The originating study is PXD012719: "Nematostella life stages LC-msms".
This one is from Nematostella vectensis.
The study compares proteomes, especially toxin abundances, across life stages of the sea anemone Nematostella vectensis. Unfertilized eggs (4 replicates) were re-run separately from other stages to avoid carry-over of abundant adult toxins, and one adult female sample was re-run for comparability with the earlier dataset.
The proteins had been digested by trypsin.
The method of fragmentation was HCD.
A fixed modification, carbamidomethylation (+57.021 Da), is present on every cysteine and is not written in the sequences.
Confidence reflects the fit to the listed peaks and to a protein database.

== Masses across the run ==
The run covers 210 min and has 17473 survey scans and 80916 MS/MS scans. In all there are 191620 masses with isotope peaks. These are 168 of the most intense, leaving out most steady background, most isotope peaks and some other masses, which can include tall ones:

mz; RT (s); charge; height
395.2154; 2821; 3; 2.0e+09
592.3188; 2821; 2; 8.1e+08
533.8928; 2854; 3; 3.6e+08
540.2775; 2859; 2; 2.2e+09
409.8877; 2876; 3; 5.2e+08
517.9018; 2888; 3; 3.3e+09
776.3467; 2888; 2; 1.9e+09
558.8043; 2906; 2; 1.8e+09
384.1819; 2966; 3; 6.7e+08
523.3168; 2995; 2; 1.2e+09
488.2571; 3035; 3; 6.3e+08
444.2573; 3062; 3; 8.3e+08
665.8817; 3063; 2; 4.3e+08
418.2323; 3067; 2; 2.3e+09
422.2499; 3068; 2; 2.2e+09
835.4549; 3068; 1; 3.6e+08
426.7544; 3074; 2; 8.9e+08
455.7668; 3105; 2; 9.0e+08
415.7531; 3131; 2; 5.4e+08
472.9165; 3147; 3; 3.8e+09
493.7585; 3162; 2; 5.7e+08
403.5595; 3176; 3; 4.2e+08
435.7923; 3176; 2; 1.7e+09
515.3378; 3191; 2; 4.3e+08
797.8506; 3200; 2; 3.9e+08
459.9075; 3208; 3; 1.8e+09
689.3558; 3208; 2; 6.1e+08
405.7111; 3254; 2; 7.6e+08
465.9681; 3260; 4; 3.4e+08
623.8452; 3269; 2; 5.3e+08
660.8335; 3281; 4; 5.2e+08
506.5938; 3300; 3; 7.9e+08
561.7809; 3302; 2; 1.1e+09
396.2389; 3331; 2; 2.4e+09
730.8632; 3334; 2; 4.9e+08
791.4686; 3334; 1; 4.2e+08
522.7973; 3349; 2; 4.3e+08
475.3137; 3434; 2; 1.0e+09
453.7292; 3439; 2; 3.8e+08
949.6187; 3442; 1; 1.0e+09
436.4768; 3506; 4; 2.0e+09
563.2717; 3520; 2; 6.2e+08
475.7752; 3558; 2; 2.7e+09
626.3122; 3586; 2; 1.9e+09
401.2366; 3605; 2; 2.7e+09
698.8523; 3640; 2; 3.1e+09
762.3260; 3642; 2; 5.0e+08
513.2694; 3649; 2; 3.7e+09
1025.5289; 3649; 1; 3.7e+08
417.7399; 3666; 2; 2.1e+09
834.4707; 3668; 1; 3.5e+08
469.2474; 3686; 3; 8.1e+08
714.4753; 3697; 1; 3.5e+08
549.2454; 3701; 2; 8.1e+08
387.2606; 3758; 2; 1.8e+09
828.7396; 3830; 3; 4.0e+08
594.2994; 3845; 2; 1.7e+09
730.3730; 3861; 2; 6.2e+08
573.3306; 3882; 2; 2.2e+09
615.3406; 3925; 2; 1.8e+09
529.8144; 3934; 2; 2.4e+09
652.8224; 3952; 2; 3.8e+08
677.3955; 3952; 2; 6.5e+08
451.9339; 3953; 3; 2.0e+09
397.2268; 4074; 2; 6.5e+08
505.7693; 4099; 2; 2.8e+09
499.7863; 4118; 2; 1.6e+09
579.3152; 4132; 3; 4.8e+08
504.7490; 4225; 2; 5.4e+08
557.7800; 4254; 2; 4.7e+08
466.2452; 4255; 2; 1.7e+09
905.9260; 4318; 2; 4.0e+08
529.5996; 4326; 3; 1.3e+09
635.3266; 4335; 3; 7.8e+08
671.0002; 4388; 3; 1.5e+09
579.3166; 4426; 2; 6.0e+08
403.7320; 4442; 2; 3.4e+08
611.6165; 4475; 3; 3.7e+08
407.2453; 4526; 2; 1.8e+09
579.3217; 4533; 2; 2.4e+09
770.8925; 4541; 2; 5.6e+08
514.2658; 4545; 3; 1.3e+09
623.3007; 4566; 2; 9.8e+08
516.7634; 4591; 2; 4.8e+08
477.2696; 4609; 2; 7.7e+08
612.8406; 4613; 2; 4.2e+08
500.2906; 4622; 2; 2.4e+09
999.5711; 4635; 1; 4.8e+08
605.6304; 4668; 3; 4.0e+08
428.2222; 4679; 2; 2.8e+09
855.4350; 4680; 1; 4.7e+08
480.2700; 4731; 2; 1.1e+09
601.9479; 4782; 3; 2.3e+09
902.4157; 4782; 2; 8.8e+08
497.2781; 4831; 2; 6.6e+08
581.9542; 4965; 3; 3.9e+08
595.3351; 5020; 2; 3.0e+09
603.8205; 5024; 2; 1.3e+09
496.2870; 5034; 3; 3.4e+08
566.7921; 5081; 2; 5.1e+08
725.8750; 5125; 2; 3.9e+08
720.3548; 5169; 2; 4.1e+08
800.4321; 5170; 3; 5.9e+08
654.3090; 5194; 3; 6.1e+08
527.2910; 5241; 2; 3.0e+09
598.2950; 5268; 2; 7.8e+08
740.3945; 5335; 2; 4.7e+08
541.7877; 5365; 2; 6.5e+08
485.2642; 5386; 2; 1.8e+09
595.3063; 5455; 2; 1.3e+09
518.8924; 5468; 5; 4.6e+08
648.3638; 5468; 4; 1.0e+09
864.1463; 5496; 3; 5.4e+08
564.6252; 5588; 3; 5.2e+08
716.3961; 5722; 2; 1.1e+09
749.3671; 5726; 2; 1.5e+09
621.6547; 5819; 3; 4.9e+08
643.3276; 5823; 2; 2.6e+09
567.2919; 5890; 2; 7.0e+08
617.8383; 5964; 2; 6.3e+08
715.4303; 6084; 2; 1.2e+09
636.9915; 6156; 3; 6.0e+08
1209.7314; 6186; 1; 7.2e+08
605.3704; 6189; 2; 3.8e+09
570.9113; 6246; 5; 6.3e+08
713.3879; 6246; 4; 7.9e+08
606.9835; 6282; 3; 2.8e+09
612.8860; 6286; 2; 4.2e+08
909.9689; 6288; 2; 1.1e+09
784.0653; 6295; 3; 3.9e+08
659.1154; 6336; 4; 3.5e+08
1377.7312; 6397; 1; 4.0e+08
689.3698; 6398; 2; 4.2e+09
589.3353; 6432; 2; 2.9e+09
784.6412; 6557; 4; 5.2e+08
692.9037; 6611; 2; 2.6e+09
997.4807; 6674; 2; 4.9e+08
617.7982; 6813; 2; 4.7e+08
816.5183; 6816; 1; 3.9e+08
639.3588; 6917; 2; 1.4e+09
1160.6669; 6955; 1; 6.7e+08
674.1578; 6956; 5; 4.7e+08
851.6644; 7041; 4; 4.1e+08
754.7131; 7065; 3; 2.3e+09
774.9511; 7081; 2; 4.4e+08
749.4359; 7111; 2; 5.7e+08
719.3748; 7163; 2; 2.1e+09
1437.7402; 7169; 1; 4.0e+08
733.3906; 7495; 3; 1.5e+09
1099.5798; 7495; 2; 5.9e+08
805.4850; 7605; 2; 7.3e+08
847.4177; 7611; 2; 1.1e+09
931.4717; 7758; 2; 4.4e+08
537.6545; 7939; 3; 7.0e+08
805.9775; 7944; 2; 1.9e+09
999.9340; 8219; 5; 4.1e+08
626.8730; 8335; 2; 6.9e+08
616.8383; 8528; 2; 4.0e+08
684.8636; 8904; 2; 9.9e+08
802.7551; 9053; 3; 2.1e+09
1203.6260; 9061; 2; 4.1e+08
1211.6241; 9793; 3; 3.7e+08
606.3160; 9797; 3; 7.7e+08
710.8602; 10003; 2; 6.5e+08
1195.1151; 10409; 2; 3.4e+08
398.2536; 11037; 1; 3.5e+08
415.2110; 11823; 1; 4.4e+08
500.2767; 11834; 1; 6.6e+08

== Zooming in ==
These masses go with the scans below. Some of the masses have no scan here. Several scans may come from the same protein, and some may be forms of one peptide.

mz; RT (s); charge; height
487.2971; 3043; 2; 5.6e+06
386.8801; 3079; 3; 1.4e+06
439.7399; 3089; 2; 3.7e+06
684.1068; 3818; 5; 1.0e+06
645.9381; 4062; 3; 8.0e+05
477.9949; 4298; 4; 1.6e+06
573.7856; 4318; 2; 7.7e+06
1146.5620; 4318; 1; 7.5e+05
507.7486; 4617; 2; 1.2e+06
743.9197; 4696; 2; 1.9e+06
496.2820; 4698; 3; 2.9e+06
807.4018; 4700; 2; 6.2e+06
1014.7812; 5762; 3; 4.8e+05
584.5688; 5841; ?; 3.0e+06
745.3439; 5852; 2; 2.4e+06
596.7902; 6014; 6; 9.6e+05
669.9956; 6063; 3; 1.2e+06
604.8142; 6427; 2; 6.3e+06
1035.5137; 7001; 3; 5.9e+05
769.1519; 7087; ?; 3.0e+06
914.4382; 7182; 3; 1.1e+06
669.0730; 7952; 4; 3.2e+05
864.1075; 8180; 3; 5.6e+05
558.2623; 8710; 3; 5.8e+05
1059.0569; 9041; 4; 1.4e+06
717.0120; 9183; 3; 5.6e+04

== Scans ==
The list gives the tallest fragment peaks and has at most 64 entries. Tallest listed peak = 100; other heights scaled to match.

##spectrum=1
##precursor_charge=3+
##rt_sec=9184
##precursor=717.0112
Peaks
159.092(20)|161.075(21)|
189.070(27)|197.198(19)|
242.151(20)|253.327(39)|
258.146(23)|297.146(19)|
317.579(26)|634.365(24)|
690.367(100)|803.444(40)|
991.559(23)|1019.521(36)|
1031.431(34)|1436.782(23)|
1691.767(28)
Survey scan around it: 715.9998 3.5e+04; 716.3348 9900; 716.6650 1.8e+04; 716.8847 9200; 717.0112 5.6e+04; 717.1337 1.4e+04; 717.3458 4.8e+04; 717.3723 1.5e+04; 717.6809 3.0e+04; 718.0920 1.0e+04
Assignment: YDVDEVYFVSEIAETLEK
Confidence in the match: tentative
Source protein: Xaa-Pro dipeptidase (NEMVEDRAFT_v1g236342, A7RHF5), if the peptide is right
Assignments: [(258.146, "y2-H2O"), (690.367, "y6"), (803.444, "y7"), (1019.521, "y9"), (1031.431, "b8")]

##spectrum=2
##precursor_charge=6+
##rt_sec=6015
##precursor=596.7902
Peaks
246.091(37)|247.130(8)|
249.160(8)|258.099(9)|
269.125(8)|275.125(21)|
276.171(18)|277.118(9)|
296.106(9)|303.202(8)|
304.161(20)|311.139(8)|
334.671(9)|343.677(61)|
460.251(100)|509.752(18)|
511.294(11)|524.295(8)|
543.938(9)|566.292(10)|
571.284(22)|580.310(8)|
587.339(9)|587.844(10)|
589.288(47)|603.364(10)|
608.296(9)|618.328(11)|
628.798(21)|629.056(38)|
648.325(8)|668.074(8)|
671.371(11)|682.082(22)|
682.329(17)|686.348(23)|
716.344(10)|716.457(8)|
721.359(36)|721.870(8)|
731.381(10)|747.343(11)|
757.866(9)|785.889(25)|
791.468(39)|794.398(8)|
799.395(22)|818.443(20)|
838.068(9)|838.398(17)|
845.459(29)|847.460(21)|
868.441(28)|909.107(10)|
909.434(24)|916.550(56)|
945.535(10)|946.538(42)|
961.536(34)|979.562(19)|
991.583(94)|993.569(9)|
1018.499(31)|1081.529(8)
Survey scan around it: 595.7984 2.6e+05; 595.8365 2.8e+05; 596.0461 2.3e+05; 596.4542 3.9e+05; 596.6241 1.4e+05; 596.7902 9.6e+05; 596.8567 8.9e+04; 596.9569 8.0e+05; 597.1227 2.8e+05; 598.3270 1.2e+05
Assignment: HHIGYLFMPHGLGHFMGIDVHDVGGYPEGVER at M+2
Confidence in the match: fairly confident
Source protein: Xaa-Pro dipeptidase (NEMVEDRAFT_v1g236342, A7RHF5)
Assignments: [(247.130, "a2"), (275.125, "b2"), (304.161, "y2"), (334.671, "y6-H2O++"), (343.677, "y6++"), (460.251, "y4"), (571.284, "y5-H2O"), (589.288, "y5"), (608.296, "b5"), (686.348, "y6"), (721.870, "b13-H2O++"), (799.395, "b14++"), (838.068, "b22+++"), (838.398, "b22+++ 13C"), (868.441, "b7"), (909.107, "b25+++"), (909.434, "b25+++ 13C")]

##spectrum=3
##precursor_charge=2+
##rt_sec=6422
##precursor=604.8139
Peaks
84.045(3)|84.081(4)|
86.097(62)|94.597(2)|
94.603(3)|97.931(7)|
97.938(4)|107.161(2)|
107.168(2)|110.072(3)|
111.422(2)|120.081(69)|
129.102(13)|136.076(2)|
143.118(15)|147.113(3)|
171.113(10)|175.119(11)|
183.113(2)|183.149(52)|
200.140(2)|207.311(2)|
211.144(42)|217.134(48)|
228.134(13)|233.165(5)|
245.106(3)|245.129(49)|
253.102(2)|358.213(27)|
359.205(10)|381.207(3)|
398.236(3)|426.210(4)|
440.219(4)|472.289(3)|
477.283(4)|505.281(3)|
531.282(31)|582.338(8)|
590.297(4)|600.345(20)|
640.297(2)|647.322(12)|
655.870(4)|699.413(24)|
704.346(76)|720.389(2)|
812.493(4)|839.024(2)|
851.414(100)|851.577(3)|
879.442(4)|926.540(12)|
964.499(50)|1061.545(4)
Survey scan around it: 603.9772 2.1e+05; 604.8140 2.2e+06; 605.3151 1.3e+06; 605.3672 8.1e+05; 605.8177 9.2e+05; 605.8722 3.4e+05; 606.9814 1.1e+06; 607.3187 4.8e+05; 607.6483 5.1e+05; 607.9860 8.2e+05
Assignment: FPLFGGWQTR
Confidence in the match: confident
Source protein: Dolichyl-diphosphooligosaccharide--protein glycosyltransferase subunit 1 (NEMVEDRAFT_v1g241029, A7RVR9)
Assignments: [(84.045, "immonium Q-NH3"), (86.097, "immonium L/I"), (120.081, "immonium F"), (175.119, "y1"), (183.149, "int(PL-CO)"), (211.144, "int(PL)"), (217.134, "a2"), (245.129, "b2"), (358.213, "b3"), (426.210, "y7++"), (477.283, "a4"), (505.281, "b4"), (531.282, "y9++"), (590.297, "y4"), (647.322, "y5"), (704.346, "y6"), (851.414, "y7"), (964.499, "y8"), (1061.545, "y9")]

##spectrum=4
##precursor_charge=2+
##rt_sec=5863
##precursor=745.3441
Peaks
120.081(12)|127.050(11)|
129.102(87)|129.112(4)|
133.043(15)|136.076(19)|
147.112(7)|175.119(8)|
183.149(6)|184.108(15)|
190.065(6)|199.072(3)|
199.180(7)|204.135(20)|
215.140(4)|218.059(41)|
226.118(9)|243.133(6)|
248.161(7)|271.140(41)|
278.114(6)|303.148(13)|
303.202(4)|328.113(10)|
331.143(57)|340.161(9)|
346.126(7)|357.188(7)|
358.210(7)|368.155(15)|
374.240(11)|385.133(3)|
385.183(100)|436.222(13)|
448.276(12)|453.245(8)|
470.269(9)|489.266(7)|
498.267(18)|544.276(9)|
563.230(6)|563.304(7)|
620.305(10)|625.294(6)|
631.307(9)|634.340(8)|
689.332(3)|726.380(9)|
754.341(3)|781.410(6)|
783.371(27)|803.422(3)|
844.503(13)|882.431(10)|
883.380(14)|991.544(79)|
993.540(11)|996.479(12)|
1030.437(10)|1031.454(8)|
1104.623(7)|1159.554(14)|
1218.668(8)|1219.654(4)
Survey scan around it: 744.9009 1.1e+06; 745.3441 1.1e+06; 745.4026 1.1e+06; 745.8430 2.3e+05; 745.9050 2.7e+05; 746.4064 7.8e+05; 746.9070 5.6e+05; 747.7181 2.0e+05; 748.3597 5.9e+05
Assignment: CGLYNVYMDAVGK
Confidence in the match: confident
Source protein: Dolichyl-diphosphooligosaccharide--protein glycosyltransferase subunit 1 (NEMVEDRAFT_v1g241029, A7RVR9)
Assignments: [(129.102, "y1-H2O"), (133.043, "a1"), (136.076, "immonium Y"), (147.112, "y1"), (190.065, "a2"), (204.135, "y2"), (218.059, "b2"), (303.148, "a3"), (303.202, "y3"), (331.143, "b3"), (374.240, "y4"), (489.266, "y5"), (620.305, "y6"), (783.371, "y7"), (882.431, "y8"), (996.479, "y9"), (1159.554, "y10")]

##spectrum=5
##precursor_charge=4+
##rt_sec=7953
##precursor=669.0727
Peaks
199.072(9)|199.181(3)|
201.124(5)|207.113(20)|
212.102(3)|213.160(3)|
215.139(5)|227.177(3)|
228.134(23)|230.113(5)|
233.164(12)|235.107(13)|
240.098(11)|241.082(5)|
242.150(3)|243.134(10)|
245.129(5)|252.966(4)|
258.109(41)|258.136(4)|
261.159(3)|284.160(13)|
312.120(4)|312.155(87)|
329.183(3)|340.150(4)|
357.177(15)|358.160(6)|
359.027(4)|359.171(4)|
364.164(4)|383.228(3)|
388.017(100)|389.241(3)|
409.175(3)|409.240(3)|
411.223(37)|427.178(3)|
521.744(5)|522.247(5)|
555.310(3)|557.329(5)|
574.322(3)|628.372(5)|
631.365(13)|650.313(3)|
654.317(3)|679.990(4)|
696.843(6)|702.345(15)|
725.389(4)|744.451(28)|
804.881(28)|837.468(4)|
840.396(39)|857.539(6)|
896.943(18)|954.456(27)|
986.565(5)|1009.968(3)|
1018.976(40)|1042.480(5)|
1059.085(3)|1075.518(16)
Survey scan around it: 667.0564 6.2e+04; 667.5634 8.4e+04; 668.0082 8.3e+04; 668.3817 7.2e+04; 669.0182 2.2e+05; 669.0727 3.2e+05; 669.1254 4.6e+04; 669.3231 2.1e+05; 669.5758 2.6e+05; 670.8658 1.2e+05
Assignment: AAFSFLEDIASEFNREYGHQVSR
Confidence in the match: fairly confident
Source protein: Vesicle-trafficking protein SEC22b (NEMVEDRAFT_v1g165401, A7S1V0)
Assignments: [(340.150, "int(LED-H2O)"), (358.160, "int(LED)"), (359.171, "b4-H2O"), (696.843, "y11++"), (804.881, "y13++"), (840.396, "y14++"), (896.943, "y15++"), (954.456, "y16++"), (1009.968, "y17-H2O++"), (1018.976, "y17++"), (1075.518, "y18++")]

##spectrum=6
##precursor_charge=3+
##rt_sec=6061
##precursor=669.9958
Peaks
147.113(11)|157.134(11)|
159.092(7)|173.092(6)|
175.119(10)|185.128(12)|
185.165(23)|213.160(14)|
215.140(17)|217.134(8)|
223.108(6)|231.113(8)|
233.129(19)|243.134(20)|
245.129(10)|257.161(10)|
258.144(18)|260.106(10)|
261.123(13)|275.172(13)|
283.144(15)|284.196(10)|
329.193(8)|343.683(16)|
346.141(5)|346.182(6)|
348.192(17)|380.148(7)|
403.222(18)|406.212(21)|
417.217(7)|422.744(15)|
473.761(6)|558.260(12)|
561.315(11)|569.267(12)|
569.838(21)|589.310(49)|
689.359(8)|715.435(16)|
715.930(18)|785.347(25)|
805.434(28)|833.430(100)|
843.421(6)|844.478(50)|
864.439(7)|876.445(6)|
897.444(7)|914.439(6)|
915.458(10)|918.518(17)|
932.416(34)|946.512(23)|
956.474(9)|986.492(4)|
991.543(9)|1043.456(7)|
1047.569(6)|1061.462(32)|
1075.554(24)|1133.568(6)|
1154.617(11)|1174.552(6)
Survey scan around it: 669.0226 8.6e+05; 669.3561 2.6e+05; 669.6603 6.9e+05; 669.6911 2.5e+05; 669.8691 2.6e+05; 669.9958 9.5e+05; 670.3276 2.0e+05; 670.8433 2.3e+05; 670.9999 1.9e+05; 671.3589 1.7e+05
Assignment: ATRPYPFIEFDTYMQK at M+1
Confidence in the match: confident
Source protein: Vesicle-trafficking protein SEC22b (NEMVEDRAFT_v1g165401, A7S1V0)
Assignments: [(147.113, "y1"), (173.092, "b2"), (215.140, "int(IE-CO)"), (217.134, "int(PF-CO)"), (233.129, "int(PY-CO)"), (243.134, "int(IE)"), (245.129, "int(PF)"), (257.161, "y2-H2O"), (258.144, "y2-NH3"), (260.106, "int(MQ)"), (261.123, "int(PY)"), (275.172, "y2"), (329.193, "b3"), (343.683, "b6++"), (380.148, "int(DTY)"), (406.212, "y3"), (417.217, "b7++"), (473.761, "b8++"), (561.315, "a5"), (569.267, "y4"), (589.310, "b5"), (785.347, "y6"), (805.434, "a7"), (833.430, "b7"), (918.518, "a8"), (932.416, "y7"), (946.512, "b8"), (1043.456, "y8-H2O"), (1061.462, "y8"), (1075.554, "b9"), (1174.552, "y9")]

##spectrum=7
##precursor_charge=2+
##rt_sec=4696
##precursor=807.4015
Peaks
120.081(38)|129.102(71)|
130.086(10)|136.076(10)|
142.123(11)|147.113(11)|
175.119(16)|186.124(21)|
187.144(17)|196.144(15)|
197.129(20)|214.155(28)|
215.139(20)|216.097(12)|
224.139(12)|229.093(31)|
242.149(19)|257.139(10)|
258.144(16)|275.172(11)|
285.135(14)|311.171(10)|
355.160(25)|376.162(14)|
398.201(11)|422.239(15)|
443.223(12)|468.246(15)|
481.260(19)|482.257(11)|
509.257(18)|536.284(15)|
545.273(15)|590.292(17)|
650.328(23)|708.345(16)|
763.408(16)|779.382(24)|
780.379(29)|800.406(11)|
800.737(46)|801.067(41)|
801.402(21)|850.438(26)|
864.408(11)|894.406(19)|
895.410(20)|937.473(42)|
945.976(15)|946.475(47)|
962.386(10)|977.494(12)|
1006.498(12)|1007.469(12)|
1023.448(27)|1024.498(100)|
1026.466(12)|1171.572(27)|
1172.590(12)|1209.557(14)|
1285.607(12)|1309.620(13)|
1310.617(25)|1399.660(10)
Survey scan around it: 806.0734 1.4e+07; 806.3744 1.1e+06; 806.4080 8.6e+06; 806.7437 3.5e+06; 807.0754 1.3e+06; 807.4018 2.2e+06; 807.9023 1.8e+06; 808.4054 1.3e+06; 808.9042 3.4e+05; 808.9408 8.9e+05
Assignment: KAEFHHNINTM(+15.99)QK
Confidence in the match: leaning
Source protein: Elp3/MiaA/NifB-like radical SAM core domain-containing protein (NEMVEDRAFT_v1g223855, A7T8M8), if the peptide is right
Assignments: [(120.081, "immonium F"), (129.102, "y1-H2O"), (130.086, "y1-NH3"), (147.113, "y1"), (258.144, "y2-NH3"), (275.172, "y2"), (311.171, "b3-H2O"), (864.408, "b7"), (977.494, "b8"), (1285.607, "y10")]

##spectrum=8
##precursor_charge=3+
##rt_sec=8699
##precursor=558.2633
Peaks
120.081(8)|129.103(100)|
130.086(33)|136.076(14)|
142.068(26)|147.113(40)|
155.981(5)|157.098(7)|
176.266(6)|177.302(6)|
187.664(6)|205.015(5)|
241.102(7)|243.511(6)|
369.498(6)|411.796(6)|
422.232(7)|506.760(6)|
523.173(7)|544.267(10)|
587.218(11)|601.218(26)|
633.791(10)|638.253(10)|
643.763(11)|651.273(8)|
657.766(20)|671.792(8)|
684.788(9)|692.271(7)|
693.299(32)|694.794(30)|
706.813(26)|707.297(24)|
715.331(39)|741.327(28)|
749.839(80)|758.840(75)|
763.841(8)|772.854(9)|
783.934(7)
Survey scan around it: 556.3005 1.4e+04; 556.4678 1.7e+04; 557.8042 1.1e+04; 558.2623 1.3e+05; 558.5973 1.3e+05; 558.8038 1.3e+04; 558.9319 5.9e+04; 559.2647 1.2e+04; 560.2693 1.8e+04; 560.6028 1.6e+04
Assignment: unknown

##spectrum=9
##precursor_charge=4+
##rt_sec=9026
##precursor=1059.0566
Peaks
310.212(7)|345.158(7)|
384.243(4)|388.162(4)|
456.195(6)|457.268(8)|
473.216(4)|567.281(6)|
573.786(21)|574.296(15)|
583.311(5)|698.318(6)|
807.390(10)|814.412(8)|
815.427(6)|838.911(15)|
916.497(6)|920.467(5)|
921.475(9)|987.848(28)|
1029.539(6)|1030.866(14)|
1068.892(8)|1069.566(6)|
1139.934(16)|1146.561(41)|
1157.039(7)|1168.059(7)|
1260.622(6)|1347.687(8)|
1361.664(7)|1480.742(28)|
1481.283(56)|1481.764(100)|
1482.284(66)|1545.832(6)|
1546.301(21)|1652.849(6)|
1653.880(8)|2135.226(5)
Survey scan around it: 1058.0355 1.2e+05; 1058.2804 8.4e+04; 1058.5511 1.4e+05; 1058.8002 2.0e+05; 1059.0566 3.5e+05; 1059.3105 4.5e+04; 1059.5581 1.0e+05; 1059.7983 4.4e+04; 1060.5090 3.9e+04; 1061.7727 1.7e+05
Assignment: VLEQNMVLTIEPGIYFIRPVLEPAFTNPEISHFFNR at M+2
Confidence in the match: fairly confident
Source protein: Xaa-Pro dipeptidase (NEMVEDRAFT_v1g236342, A7RHF5)
Assignments: [(310.212, "int(PVL)"), (345.158, "int(NMV)"), (473.216, "int(QNMV)"), (567.281, "b5-NH3"), (573.786, "y9++"), (698.318, "b6-NH3"), (807.390, "y6"), (814.412, "b7"), (838.911, "y14++"), (920.467, "y7"), (921.475, "y7 13C"), (987.848, "y25+++"), (1030.866, "y26+++"), (1139.934, "y29+++"), (1146.561, "y9"), (1260.622, "y10"), (1347.687, "y22++"), (1361.664, "y11"), (1481.283, "y25++"), (1652.849, "y28++")]

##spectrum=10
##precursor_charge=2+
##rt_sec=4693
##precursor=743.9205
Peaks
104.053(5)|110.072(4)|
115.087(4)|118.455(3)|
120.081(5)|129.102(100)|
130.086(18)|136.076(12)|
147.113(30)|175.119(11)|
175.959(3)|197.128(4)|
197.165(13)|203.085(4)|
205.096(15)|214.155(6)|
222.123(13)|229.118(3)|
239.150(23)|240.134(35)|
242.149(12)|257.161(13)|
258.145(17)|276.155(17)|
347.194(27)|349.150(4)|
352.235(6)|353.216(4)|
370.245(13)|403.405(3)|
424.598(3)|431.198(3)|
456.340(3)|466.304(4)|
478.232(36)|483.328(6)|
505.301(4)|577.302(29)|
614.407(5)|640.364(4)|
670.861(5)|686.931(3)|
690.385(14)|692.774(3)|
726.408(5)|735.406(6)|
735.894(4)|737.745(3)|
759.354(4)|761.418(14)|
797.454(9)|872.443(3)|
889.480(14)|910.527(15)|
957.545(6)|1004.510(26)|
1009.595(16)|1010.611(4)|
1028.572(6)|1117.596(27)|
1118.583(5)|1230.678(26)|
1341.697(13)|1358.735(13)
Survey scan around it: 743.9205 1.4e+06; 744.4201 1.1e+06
Assignment: KQLLDQAIVMAEK
Confidence in the match: confident
Source protein: Dolichyl-diphosphooligosaccharide--protein glycosyltransferase subunit 1 (NEMVEDRAFT_v1g241029, A7RVR9)
Assignments: [(104.053, "immonium M"), (129.102, "y1-H2O"), (130.086, "y1-NH3"), (147.113, "y1"), (203.085, "int(MA)"), (214.155, "int(QL-CO)"), (229.118, "int(LD)"), (239.150, "b2-H2O"), (240.134, "b2-NH3"), (242.149, "int(QL)"), (257.161, "b2"), (258.145, "y2-H2O"), (276.155, "y2"), (347.194, "y3"), (352.235, "b3-H2O"), (353.216, "b3-NH3"), (370.245, "b3"), (431.198, "int(VMAE)"), (466.304, "b4-NH3"), (478.232, "y4"), (483.328, "b4"), (505.301, "b9++"), (577.302, "y5"), (670.861, "b12++"), (690.385, "y6"), (726.408, "b6"), (735.406, "p-NH3++"), (761.418, "y7"), (797.454, "b7"), (872.443, "y8-NH3"), (889.480, "y8"), (910.527, "b8"), (1004.510, "y9"), (1009.595, "b9"), (1117.596, "y10"), (1230.678, "y11"), (1341.697, "y12-NH3"), (1358.735, "y12")]

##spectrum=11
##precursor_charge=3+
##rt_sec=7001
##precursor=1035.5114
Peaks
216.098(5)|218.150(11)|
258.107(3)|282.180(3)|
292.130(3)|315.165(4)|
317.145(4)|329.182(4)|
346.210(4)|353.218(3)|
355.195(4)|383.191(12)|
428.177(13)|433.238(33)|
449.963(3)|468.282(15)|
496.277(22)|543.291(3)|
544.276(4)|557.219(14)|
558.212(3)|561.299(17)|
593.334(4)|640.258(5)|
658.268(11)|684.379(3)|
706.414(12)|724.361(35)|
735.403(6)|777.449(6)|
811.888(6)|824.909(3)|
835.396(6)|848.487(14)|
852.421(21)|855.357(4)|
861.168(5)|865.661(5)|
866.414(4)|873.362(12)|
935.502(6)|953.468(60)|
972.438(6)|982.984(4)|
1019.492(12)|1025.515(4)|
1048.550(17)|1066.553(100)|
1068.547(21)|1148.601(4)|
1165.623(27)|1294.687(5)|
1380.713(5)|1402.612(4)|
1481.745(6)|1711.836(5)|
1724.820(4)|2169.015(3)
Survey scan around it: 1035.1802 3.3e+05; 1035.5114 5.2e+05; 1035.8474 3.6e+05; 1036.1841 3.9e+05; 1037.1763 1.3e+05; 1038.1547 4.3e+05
Assignment: LPDGLPLAASMPSDQETSQVLTQYQSQAK at M+1
Confidence in the match: confident
Source protein: Vesicle-trafficking protein SEC22b (NEMVEDRAFT_v1g165401, A7S1V0)
Assignments: [(216.098, "int(SQ)"), (218.150, "y2"), (258.107, "int(QE)"), (282.180, "int(PLA)"), (292.130, "int(QY)"), (315.165, "int(SQV)"), (317.145, "int(TSQ)"), (329.182, "y3-NH3"), (346.210, "y3"), (353.218, "int(PLAA)"), (355.195, "a4"), (383.191, "b4"), (428.177, "int(PSDQ)"), (433.238, "y4"), (468.282, "a5"), (496.277, "b5"), (543.291, "y5-H2O"), (544.276, "y5-NH3"), (557.219, "int(PSDQE)"), (561.299, "y5"), (593.334, "b6"), (658.268, "int(PSDQET)"), (706.414, "b7"), (724.361, "y6"), (777.449, "b8"), (835.396, "y7-NH3"), (848.487, "b9"), (852.421, "y7"), (953.468, "y8"), (1019.492, "y18++"), (1048.550, "b11-H2O"), (1066.553, "b11"), (1148.601, "y10-NH3"), (1165.623, "y10"), (1380.713, "y12"), (1481.745, "y13"), (2169.015, "y19")]

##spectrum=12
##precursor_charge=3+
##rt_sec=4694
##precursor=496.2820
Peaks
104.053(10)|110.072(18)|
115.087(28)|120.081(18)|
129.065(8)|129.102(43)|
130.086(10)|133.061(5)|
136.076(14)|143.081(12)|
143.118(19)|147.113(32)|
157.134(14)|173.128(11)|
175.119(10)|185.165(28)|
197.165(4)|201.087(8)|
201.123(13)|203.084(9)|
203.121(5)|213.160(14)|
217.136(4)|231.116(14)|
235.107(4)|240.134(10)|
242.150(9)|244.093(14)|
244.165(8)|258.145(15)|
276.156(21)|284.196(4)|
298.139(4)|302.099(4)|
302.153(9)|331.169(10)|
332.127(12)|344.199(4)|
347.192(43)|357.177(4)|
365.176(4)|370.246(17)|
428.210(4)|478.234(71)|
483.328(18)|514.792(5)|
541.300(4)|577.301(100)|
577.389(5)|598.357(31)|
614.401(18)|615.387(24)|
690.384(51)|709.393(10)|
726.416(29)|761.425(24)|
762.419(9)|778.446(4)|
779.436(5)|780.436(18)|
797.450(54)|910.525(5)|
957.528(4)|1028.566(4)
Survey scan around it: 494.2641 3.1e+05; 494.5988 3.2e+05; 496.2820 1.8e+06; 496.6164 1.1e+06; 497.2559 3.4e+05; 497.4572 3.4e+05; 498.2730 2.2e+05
Same neutral mass as scan 10, at another charge and at about the same time. The peaks in common include that scan's b8, y1, y2, y3, y4, y5, y6 and y7.
Assignment: KQLLDQAIVMAEK
Confidence in the match: confident
Source protein: Dolichyl-diphosphooligosaccharide--protein glycosyltransferase subunit 1 (NEMVEDRAFT_v1g241029, A7RVR9)
Assignments: [(104.053, "immonium M"), (120.081, "b2-H2O++"), (129.102, "y1-H2O"), (130.086, "y1-NH3"), (147.113, "y1"), (185.165, "int(IV-CO)"), (201.087, "int(AE)"), (203.084, "int(MA)"), (203.121, "int(VM-CO)"), (213.160, "int(IV)"), (231.116, "int(VM)"), (240.134, "b2-NH3"), (242.150, "int(QL)"), (244.093, "int(DQ)"), (258.145, "y2-H2O"), (276.156, "y2"), (284.196, "int(AIV)"), (302.153, "int(VMA)"), (332.127, "int(MAE)"), (344.199, "int(IVM)"), (347.192, "y3"), (357.177, "int(LDQ)"), (370.246, "b3"), (428.210, "int(LDQA)"), (478.234, "y4"), (483.328, "b4"), (577.301, "y5"), (598.357, "b5"), (690.384, "y6"), (709.393, "b6-NH3"), (726.416, "b6"), (761.425, "y7"), (779.436, "b7-H2O"), (797.450, "b7"), (910.525, "b8")]

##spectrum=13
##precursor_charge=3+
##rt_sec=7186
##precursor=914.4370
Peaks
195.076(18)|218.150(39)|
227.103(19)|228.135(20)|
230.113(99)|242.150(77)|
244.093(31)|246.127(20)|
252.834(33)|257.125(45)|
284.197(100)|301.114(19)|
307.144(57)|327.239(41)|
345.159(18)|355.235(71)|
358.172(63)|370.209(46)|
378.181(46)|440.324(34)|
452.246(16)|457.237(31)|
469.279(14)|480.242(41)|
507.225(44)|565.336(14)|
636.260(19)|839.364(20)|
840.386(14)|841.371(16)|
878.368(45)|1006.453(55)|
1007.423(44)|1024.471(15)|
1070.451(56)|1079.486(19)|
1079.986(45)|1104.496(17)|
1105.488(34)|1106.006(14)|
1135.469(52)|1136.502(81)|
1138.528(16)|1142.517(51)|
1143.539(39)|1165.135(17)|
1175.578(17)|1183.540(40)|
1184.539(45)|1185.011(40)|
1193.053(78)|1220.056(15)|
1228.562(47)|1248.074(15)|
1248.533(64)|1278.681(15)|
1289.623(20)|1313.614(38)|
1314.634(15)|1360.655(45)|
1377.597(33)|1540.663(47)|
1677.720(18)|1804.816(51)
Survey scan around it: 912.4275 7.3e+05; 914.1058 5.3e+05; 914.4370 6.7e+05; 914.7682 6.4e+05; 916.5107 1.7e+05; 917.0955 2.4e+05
Assignment: TQQVWVGHPYFDVIDNTMEFDAK at M+1
Confidence in the match: fairly confident
Source protein: NadR/Ttd14 AAA domain-containing protein (NEMVEDRAFT_v1g194572, A7SXK8)
Assignments: [(218.150, "y2"), (230.113, "b2"), (358.172, "b3"), (457.237, "b4"), (480.242, "y4"), (841.371, "y7"), (1070.451, "y9"), (1142.517, "y19++"), (1183.540, "y10"), (1184.539, "y10 13C"), (1804.816, "y15")]

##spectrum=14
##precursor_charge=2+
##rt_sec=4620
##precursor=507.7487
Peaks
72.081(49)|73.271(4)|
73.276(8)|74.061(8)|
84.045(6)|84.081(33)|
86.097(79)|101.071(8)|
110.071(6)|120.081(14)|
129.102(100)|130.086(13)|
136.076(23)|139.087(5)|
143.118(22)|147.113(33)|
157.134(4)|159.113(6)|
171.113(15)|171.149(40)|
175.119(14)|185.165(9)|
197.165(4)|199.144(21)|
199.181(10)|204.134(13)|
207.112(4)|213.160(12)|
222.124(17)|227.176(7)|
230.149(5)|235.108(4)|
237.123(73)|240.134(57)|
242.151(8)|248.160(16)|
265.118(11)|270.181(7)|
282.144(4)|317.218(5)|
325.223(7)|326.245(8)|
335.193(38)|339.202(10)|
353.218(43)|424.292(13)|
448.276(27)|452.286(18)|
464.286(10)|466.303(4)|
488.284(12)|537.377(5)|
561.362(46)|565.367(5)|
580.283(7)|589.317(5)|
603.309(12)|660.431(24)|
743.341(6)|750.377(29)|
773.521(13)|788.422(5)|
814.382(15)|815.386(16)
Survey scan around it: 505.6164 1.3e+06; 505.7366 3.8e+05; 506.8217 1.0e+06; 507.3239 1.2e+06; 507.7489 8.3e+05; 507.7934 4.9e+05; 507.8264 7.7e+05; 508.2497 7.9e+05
Assignment: TYFDLAER
Confidence in the match: confident
Source protein: NadR/Ttd14 AAA domain-containing protein (NEMVEDRAFT_v1g194572, A7SXK8)
Assignments: [(74.061, "a1"), (84.045, "immonium E-H2O"), (86.097, "immonium L/I"), (120.081, "immonium F"), (136.076, "immonium Y"), (175.119, "y1"), (237.123, "a2"), (265.118, "b2"), (488.284, "y4"), (603.309, "y5"), (750.377, "y6")]

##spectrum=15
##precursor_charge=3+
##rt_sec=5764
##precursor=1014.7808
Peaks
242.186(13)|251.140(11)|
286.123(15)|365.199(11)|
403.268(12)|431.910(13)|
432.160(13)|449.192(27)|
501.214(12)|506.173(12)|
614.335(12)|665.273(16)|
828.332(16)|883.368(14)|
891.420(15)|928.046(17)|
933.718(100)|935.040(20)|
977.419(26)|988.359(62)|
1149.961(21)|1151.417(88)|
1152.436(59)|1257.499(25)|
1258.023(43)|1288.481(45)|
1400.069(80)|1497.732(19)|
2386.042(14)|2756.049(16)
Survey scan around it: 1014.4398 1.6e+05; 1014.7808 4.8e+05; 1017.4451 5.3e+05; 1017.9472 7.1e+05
Assignment: IKPGMSQFQMESLFQHYCYSEGGCR at M+2
Confidence in the match: fairly confident
Source protein: Xaa-Pro dipeptidase (NEMVEDRAFT_v1g236342, A7RHF5)
Assignments: [(242.186, "b2"), (286.123, "int(PGM)"), (432.160, "y4-NH3"), (449.192, "y4"), (501.214, "int(PGMSQ)"), (614.335, "b6"), (665.273, "y6"), (828.332, "y7"), (933.718, "y23+++"), (988.359, "y8"), (1149.961, "y18++"), (1151.417, "y9"), (1257.499, "y20++"), (1288.481, "y10"), (1400.069, "y23++")]

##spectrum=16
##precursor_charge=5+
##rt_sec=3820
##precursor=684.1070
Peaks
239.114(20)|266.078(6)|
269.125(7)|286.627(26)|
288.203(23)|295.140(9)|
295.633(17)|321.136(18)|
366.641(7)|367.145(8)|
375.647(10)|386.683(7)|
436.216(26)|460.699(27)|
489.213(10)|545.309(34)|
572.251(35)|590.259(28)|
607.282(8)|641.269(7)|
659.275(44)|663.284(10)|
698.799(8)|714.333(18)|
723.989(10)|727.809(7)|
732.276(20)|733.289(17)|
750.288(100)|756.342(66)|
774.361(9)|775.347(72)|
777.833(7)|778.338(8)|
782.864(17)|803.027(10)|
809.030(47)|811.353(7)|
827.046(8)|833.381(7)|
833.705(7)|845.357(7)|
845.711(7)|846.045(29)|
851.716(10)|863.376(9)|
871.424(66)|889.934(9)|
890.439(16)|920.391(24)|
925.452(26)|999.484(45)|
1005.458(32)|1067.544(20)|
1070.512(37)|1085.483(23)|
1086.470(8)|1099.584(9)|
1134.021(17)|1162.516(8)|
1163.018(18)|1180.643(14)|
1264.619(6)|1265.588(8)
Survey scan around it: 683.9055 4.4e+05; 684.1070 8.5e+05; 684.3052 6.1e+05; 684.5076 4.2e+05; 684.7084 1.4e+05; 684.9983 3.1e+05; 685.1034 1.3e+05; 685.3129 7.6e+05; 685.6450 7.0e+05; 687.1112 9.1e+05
Assignment: HTSYTCIGATGPCCATLHYGHAGAPNDQEIR at M+1
Confidence in the match: confident
Source protein: Xaa-Pro dipeptidase (NEMVEDRAFT_v1g236342, A7RHF5)
Assignments: [(239.114, "b2"), (286.627, "b5-H2O++"), (288.203, "y2"), (295.633, "b5++"), (366.641, "b6-H2O++"), (367.145, "b6-H2O++ 13C"), (375.647, "b6++"), (436.216, "y7++"), (460.699, "b8++"), (489.213, "b4"), (545.309, "y4"), (572.251, "b5-H2O"), (590.259, "b5"), (714.333, "y13++"), (723.989, "y19+++"), (732.276, "b6-H2O"), (750.288, "b6"), (756.342, "y20+++"), (775.347, "y21+++"), (782.864, "y14++"), (809.030, "y22+++"), (845.357, "b7-H2O"), (851.716, "y24+++"), (863.376, "b7"), (871.424, "y7"), (889.934, "y16++"), (890.439, "y16++ 13C"), (920.391, "b8"), (925.452, "y17++"), (999.484, "y9"), (1005.458, "y18++"), (1070.512, "y10"), (1085.483, "y19++"), (1134.021, "y20++"), (1162.516, "y21++"), (1163.018, "y21++ 13C"), (1264.619, "y12")]

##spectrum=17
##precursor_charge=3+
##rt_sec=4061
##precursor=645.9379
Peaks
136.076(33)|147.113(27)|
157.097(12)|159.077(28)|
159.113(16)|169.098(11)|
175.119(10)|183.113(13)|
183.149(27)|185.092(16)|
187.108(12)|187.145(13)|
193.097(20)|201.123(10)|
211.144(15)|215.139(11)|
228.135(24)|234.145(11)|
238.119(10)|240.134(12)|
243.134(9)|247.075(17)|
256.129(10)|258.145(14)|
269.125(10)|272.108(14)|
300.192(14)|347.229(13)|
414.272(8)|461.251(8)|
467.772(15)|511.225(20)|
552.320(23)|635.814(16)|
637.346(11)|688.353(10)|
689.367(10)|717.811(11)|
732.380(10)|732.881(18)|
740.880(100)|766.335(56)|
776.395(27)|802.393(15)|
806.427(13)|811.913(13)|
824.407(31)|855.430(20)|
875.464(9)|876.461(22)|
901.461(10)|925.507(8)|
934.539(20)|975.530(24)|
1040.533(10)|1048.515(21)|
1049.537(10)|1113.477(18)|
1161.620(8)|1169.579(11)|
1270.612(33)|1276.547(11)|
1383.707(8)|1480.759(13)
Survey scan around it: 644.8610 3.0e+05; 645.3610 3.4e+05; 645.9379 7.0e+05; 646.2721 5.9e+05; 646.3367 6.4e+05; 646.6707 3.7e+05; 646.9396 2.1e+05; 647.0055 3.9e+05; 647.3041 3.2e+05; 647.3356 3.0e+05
Assignment: GTMDPSAYCEPEHWQK
Confidence in the match: confident
Source protein: NadR/Ttd14 AAA domain-containing protein (NEMVEDRAFT_v1g194572, A7SXK8)
Assignments: [(136.076, "immonium Y"), (147.113, "y1"), (159.077, "b2"), (238.119, "int(PSA-H2O)"), (256.129, "int(PSA)"), (258.145, "y2-NH3"), (272.108, "b3-H2O"), (461.251, "y3"), (717.811, "y11++"), (766.335, "y12++"), (824.407, "y6"), (1113.477, "y8"), (1276.547, "y9")]

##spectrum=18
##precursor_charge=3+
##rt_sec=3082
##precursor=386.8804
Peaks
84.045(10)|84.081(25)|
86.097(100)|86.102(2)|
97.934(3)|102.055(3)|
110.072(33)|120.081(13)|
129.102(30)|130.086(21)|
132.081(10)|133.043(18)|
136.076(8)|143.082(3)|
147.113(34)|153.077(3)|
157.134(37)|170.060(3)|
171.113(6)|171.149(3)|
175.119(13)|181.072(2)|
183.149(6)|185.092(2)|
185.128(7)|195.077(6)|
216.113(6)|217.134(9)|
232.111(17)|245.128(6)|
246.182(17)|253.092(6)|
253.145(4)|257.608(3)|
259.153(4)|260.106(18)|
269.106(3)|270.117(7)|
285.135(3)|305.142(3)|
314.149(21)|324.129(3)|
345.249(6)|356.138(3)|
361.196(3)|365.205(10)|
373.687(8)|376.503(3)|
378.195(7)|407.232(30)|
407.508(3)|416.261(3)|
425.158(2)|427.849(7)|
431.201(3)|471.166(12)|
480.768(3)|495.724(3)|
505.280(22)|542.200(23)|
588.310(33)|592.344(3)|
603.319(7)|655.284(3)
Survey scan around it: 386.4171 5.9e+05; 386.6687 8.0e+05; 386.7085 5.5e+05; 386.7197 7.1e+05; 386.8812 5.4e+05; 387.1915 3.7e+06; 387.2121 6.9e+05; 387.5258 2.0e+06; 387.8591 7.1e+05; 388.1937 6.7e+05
Assignment: TPFPINEGKR
Confidence in the match: fairly confident
Source protein: Dolichyl-diphosphooligosaccharide--protein glycosyltransferase subunit 1 (NEMVEDRAFT_v1g241029, A7RVR9)
Assignments: [(84.045, "immonium E-H2O"), (84.081, "immonium K-NH3"), (86.097, "immonium L/I"), (102.055, "immonium E"), (120.081, "immonium F"), (171.113, "a2"), (175.119, "y1"), (407.232, "y7++"), (480.768, "y8++"), (603.319, "y5")]

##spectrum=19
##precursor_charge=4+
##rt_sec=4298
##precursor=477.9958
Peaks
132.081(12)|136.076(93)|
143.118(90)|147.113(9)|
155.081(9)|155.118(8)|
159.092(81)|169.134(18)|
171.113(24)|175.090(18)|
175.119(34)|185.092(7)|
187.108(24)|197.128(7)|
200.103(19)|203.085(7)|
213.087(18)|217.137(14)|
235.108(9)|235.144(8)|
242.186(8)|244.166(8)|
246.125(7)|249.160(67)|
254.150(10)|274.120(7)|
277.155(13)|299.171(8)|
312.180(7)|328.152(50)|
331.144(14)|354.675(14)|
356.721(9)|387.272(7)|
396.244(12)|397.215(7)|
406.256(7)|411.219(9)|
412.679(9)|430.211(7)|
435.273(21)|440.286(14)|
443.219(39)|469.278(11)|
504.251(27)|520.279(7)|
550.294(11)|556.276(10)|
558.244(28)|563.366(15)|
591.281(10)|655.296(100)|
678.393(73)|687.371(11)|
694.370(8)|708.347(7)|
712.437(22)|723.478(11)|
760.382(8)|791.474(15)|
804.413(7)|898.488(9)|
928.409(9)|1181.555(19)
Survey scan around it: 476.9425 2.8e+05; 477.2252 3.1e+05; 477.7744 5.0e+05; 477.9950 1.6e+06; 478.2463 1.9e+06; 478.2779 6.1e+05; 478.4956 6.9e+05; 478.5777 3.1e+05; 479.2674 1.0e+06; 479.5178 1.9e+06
Assignment: AVMAQVKPGVSWPDMHR
Confidence in the match: confident
Source protein: Xaa-Pro dipeptidase (NEMVEDRAFT_v1g236342, A7RHF5)
Assignments: [(143.118, "a2"), (155.081, "int(PG)"), (159.092, "immonium W"), (171.113, "b2"), (175.090, "int(MA-CO)"), (175.119, "y1"), (185.092, "int(PD-CO)"), (187.108, "int(VS)"), (200.103, "int(AQ)"), (203.085, "int(MA)"), (213.087, "int(PD)"), (246.125, "int(SW-CO)"), (254.150, "int(PGV)"), (274.120, "int(SW)"), (299.171, "int(AQV)"), (312.180, "y2"), (328.152, "y5++"), (331.144, "int(MAQ)"), (412.679, "y6-NH3++"), (430.211, "int(VMAQ)"), (443.219, "y3"), (558.244, "y4"), (591.281, "y10++"), (655.296, "y5"), (760.382, "y13-NH3++"), (804.413, "y14++"), (928.409, "y7"), (1181.555, "y10")]

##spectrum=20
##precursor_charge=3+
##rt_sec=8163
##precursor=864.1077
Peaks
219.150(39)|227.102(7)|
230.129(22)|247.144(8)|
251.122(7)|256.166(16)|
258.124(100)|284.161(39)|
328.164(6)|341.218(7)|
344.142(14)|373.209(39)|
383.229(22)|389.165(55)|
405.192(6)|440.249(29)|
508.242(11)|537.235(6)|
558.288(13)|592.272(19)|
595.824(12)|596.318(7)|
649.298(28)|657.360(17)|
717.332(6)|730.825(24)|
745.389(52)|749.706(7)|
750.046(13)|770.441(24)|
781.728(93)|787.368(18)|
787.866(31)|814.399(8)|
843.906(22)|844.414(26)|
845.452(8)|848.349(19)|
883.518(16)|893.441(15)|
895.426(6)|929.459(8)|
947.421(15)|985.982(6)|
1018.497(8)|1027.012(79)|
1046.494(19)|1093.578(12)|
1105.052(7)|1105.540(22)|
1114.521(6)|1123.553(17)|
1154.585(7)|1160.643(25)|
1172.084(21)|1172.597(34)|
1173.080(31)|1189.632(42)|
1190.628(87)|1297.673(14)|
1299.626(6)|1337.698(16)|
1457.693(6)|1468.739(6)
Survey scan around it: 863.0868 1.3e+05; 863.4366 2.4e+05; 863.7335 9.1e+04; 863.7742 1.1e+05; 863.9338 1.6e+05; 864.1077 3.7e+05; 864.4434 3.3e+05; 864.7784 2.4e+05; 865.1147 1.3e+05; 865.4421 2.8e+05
Assignment: VFPPFEDFDVVHNYLLVANPEK at M+1
Confidence in the match: fairly confident
Source protein: NadR/Ttd14 AAA domain-containing protein (NEMVEDRAFT_v1g194572, A7SXK8)
Assignments: [(219.150, "a2"), (247.144, "b2"), (373.209, "y3"), (558.288, "y5"), (657.360, "y6"), (770.441, "y7"), (781.728, "y20+++"), (883.518, "y8"), (1123.553, "y19++"), (1160.643, "y10"), (1172.084, "y20++"), (1297.673, "y11")]

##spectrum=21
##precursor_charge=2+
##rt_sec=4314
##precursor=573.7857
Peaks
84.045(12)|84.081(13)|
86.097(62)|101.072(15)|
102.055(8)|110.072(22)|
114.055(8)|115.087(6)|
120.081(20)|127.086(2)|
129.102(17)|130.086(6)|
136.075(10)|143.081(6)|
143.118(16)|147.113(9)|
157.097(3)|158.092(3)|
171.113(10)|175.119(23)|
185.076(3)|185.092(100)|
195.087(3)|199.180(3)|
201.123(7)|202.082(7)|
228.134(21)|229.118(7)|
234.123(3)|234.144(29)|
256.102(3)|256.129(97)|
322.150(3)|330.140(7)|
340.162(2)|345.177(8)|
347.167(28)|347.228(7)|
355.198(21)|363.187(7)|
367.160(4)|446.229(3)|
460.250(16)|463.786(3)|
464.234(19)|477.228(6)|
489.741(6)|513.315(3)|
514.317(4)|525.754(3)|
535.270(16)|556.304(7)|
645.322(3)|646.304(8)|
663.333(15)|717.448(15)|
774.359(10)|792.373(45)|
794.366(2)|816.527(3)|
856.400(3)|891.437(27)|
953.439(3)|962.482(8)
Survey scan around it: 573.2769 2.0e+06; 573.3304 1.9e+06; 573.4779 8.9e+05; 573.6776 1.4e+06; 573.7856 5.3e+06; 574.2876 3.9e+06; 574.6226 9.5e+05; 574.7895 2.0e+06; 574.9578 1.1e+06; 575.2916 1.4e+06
Assignment: (+42.01)-AAAVEQATESK
Confidence in the match: confident
Source protein: Density-regulated protein (NEMVEDRAFT_v1g185620, A7S4N9)
Assignments: [(84.045, "immonium E-H2O"), (84.081, "immonium K-NH3"), (101.072, "immonium Q"), (102.055, "immonium E"), (114.055, "b1"), (115.087, "int(AA-CO)"), (129.102, "y1-H2O"), (130.086, "y1-NH3"), (143.081, "int(AA)"), (143.118, "int(AV-CO)"), (147.113, "y1"), (157.097, "a2"), (171.113, "int(AV)"), (185.092, "b2"), (201.123, "int(VE-CO)"), (228.134, "a3"), (229.118, "int(VE)"), (234.144, "y2"), (256.129, "b3"), (345.177, "y3-H2O"), (355.198, "b4"), (363.187, "y3"), (446.229, "y8++"), (464.234, "y4"), (535.270, "y5"), (645.322, "y6-H2O"), (646.304, "y6-NH3"), (663.333, "y6"), (774.359, "y7-H2O"), (792.373, "y7"), (891.437, "y8"), (962.482, "y9")]

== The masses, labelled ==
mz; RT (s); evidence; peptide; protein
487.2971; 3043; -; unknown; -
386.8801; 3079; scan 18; TPFPINEGKR; Dolichyl-diphosphooligosaccharide--protein glycosyltransferase subunit 1 (A7RVR9)
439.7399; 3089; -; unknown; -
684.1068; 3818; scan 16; HTSYTCIGATGPCCATLHYGHAGAPNDQEIR at M+1; Xaa-Pro dipeptidase (A7RHF5)
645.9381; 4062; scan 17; GTMDPSAYCEPEHWQK; NadR/Ttd14 AAA domain-containing protein (A7SXK8)
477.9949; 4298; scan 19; AVMAQVKPGVSWPDMHR; Xaa-Pro dipeptidase (A7RHF5)
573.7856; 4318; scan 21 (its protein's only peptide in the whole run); (+42.01)-AAAVEQATESK; Density-regulated protein (A7S4N9) (rests on one peptide)
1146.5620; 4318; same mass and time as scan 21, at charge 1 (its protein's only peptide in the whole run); (+42.01)-AAAVEQATESK; Density-regulated protein (A7S4N9) (rests on one peptide)
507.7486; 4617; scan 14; TYFDLAER; NadR/Ttd14 AAA domain-containing protein (A7SXK8)
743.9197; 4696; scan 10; KQLLDQAIVMAEK; Dolichyl-diphosphooligosaccharide--protein glycosyltransferase subunit 1 (A7RVR9)
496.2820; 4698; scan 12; KQLLDQAIVMAEK; Dolichyl-diphosphooligosaccharide--protein glycosyltransferase subunit 1 (A7RVR9)
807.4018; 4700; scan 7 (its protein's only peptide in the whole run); KAEFHHNINTM(+15.99)QK (uncertain); Elp3/MiaA/NifB-like radical SAM core domain-containing protein (A7T8M8), if the peptide is right (rests on one peptide)
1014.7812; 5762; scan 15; IKPGMSQFQMESLFQHYCYSEGGCR at M+2; Xaa-Pro dipeptidase (A7RHF5)
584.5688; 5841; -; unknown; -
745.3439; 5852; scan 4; CGLYNVYMDAVGK; Dolichyl-diphosphooligosaccharide--protein glycosyltransferase subunit 1 (A7RVR9)
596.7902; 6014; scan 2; HHIGYLFMPHGLGHFMGIDVHDVGGYPEGVER at M+2; Xaa-Pro dipeptidase (A7RHF5)
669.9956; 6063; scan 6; ATRPYPFIEFDTYMQK at M+1; Vesicle-trafficking protein SEC22b (A7S1V0)
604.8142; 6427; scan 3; FPLFGGWQTR; Dolichyl-diphosphooligosaccharide--protein glycosyltransferase subunit 1 (A7RVR9)
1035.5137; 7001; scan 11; LPDGLPLAASMPSDQETSQVLTQYQSQAK at M+1; Vesicle-trafficking protein SEC22b (A7S1V0)
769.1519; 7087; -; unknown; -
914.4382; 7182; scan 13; TQQVWVGHPYFDVIDNTMEFDAK at M+1; NadR/Ttd14 AAA domain-containing protein (A7SXK8)
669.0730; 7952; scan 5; AAFSFLEDIASEFNREYGHQVSR; Vesicle-trafficking protein SEC22b (A7S1V0)
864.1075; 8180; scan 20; VFPPFEDFDVVHNYLLVANPEK at M+1; NadR/Ttd14 AAA domain-containing protein (A7SXK8)
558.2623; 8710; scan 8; unknown; -
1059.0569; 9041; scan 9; VLEQNMVLTIEPGIYFIRPVLEPAFTNPEISHFFNR at M+2; Xaa-Pro dipeptidase (A7RHF5)
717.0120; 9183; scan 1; YDVDEVYFVSEIAETLEK (uncertain); Xaa-Pro dipeptidase (A7RHF5), if the peptide is right

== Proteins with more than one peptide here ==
- Scans 2, 9, 15, 16 and 19: 5 peptides of Xaa-Pro dipeptidase (NEMVEDRAFT_v1g236342, A7RHF5). These scans cover residues 213-268, 315-331, 357-388 and 402-437 of its 501 residues. Scan 1 may belong here too.
- Scans 3, 4, 10, 12 and 18: 4 peptides of Dolichyl-diphosphooligosaccharide--protein glycosyltransferase subunit 1 (NEMVEDRAFT_v1g241029, A7RVR9). These scans cover residues 315-324, 380-389, 485-497 and 554-566 of its 602 residues.
- Scans 5, 6 and 11: 3 peptides of Vesicle-trafficking protein SEC22b (NEMVEDRAFT_v1g165401, A7S1V0). These scans cover residues 10-38 and 83-121 of its 215 residues.
- Scans 13, 14, 17 and 20: 4 peptides of NadR/Ttd14 AAA domain-containing protein (NEMVEDRAFT_v1g194572, A7SXK8). These scans cover residues 87-94, 106-121, 177-199 and 238-259 of its 389 residues.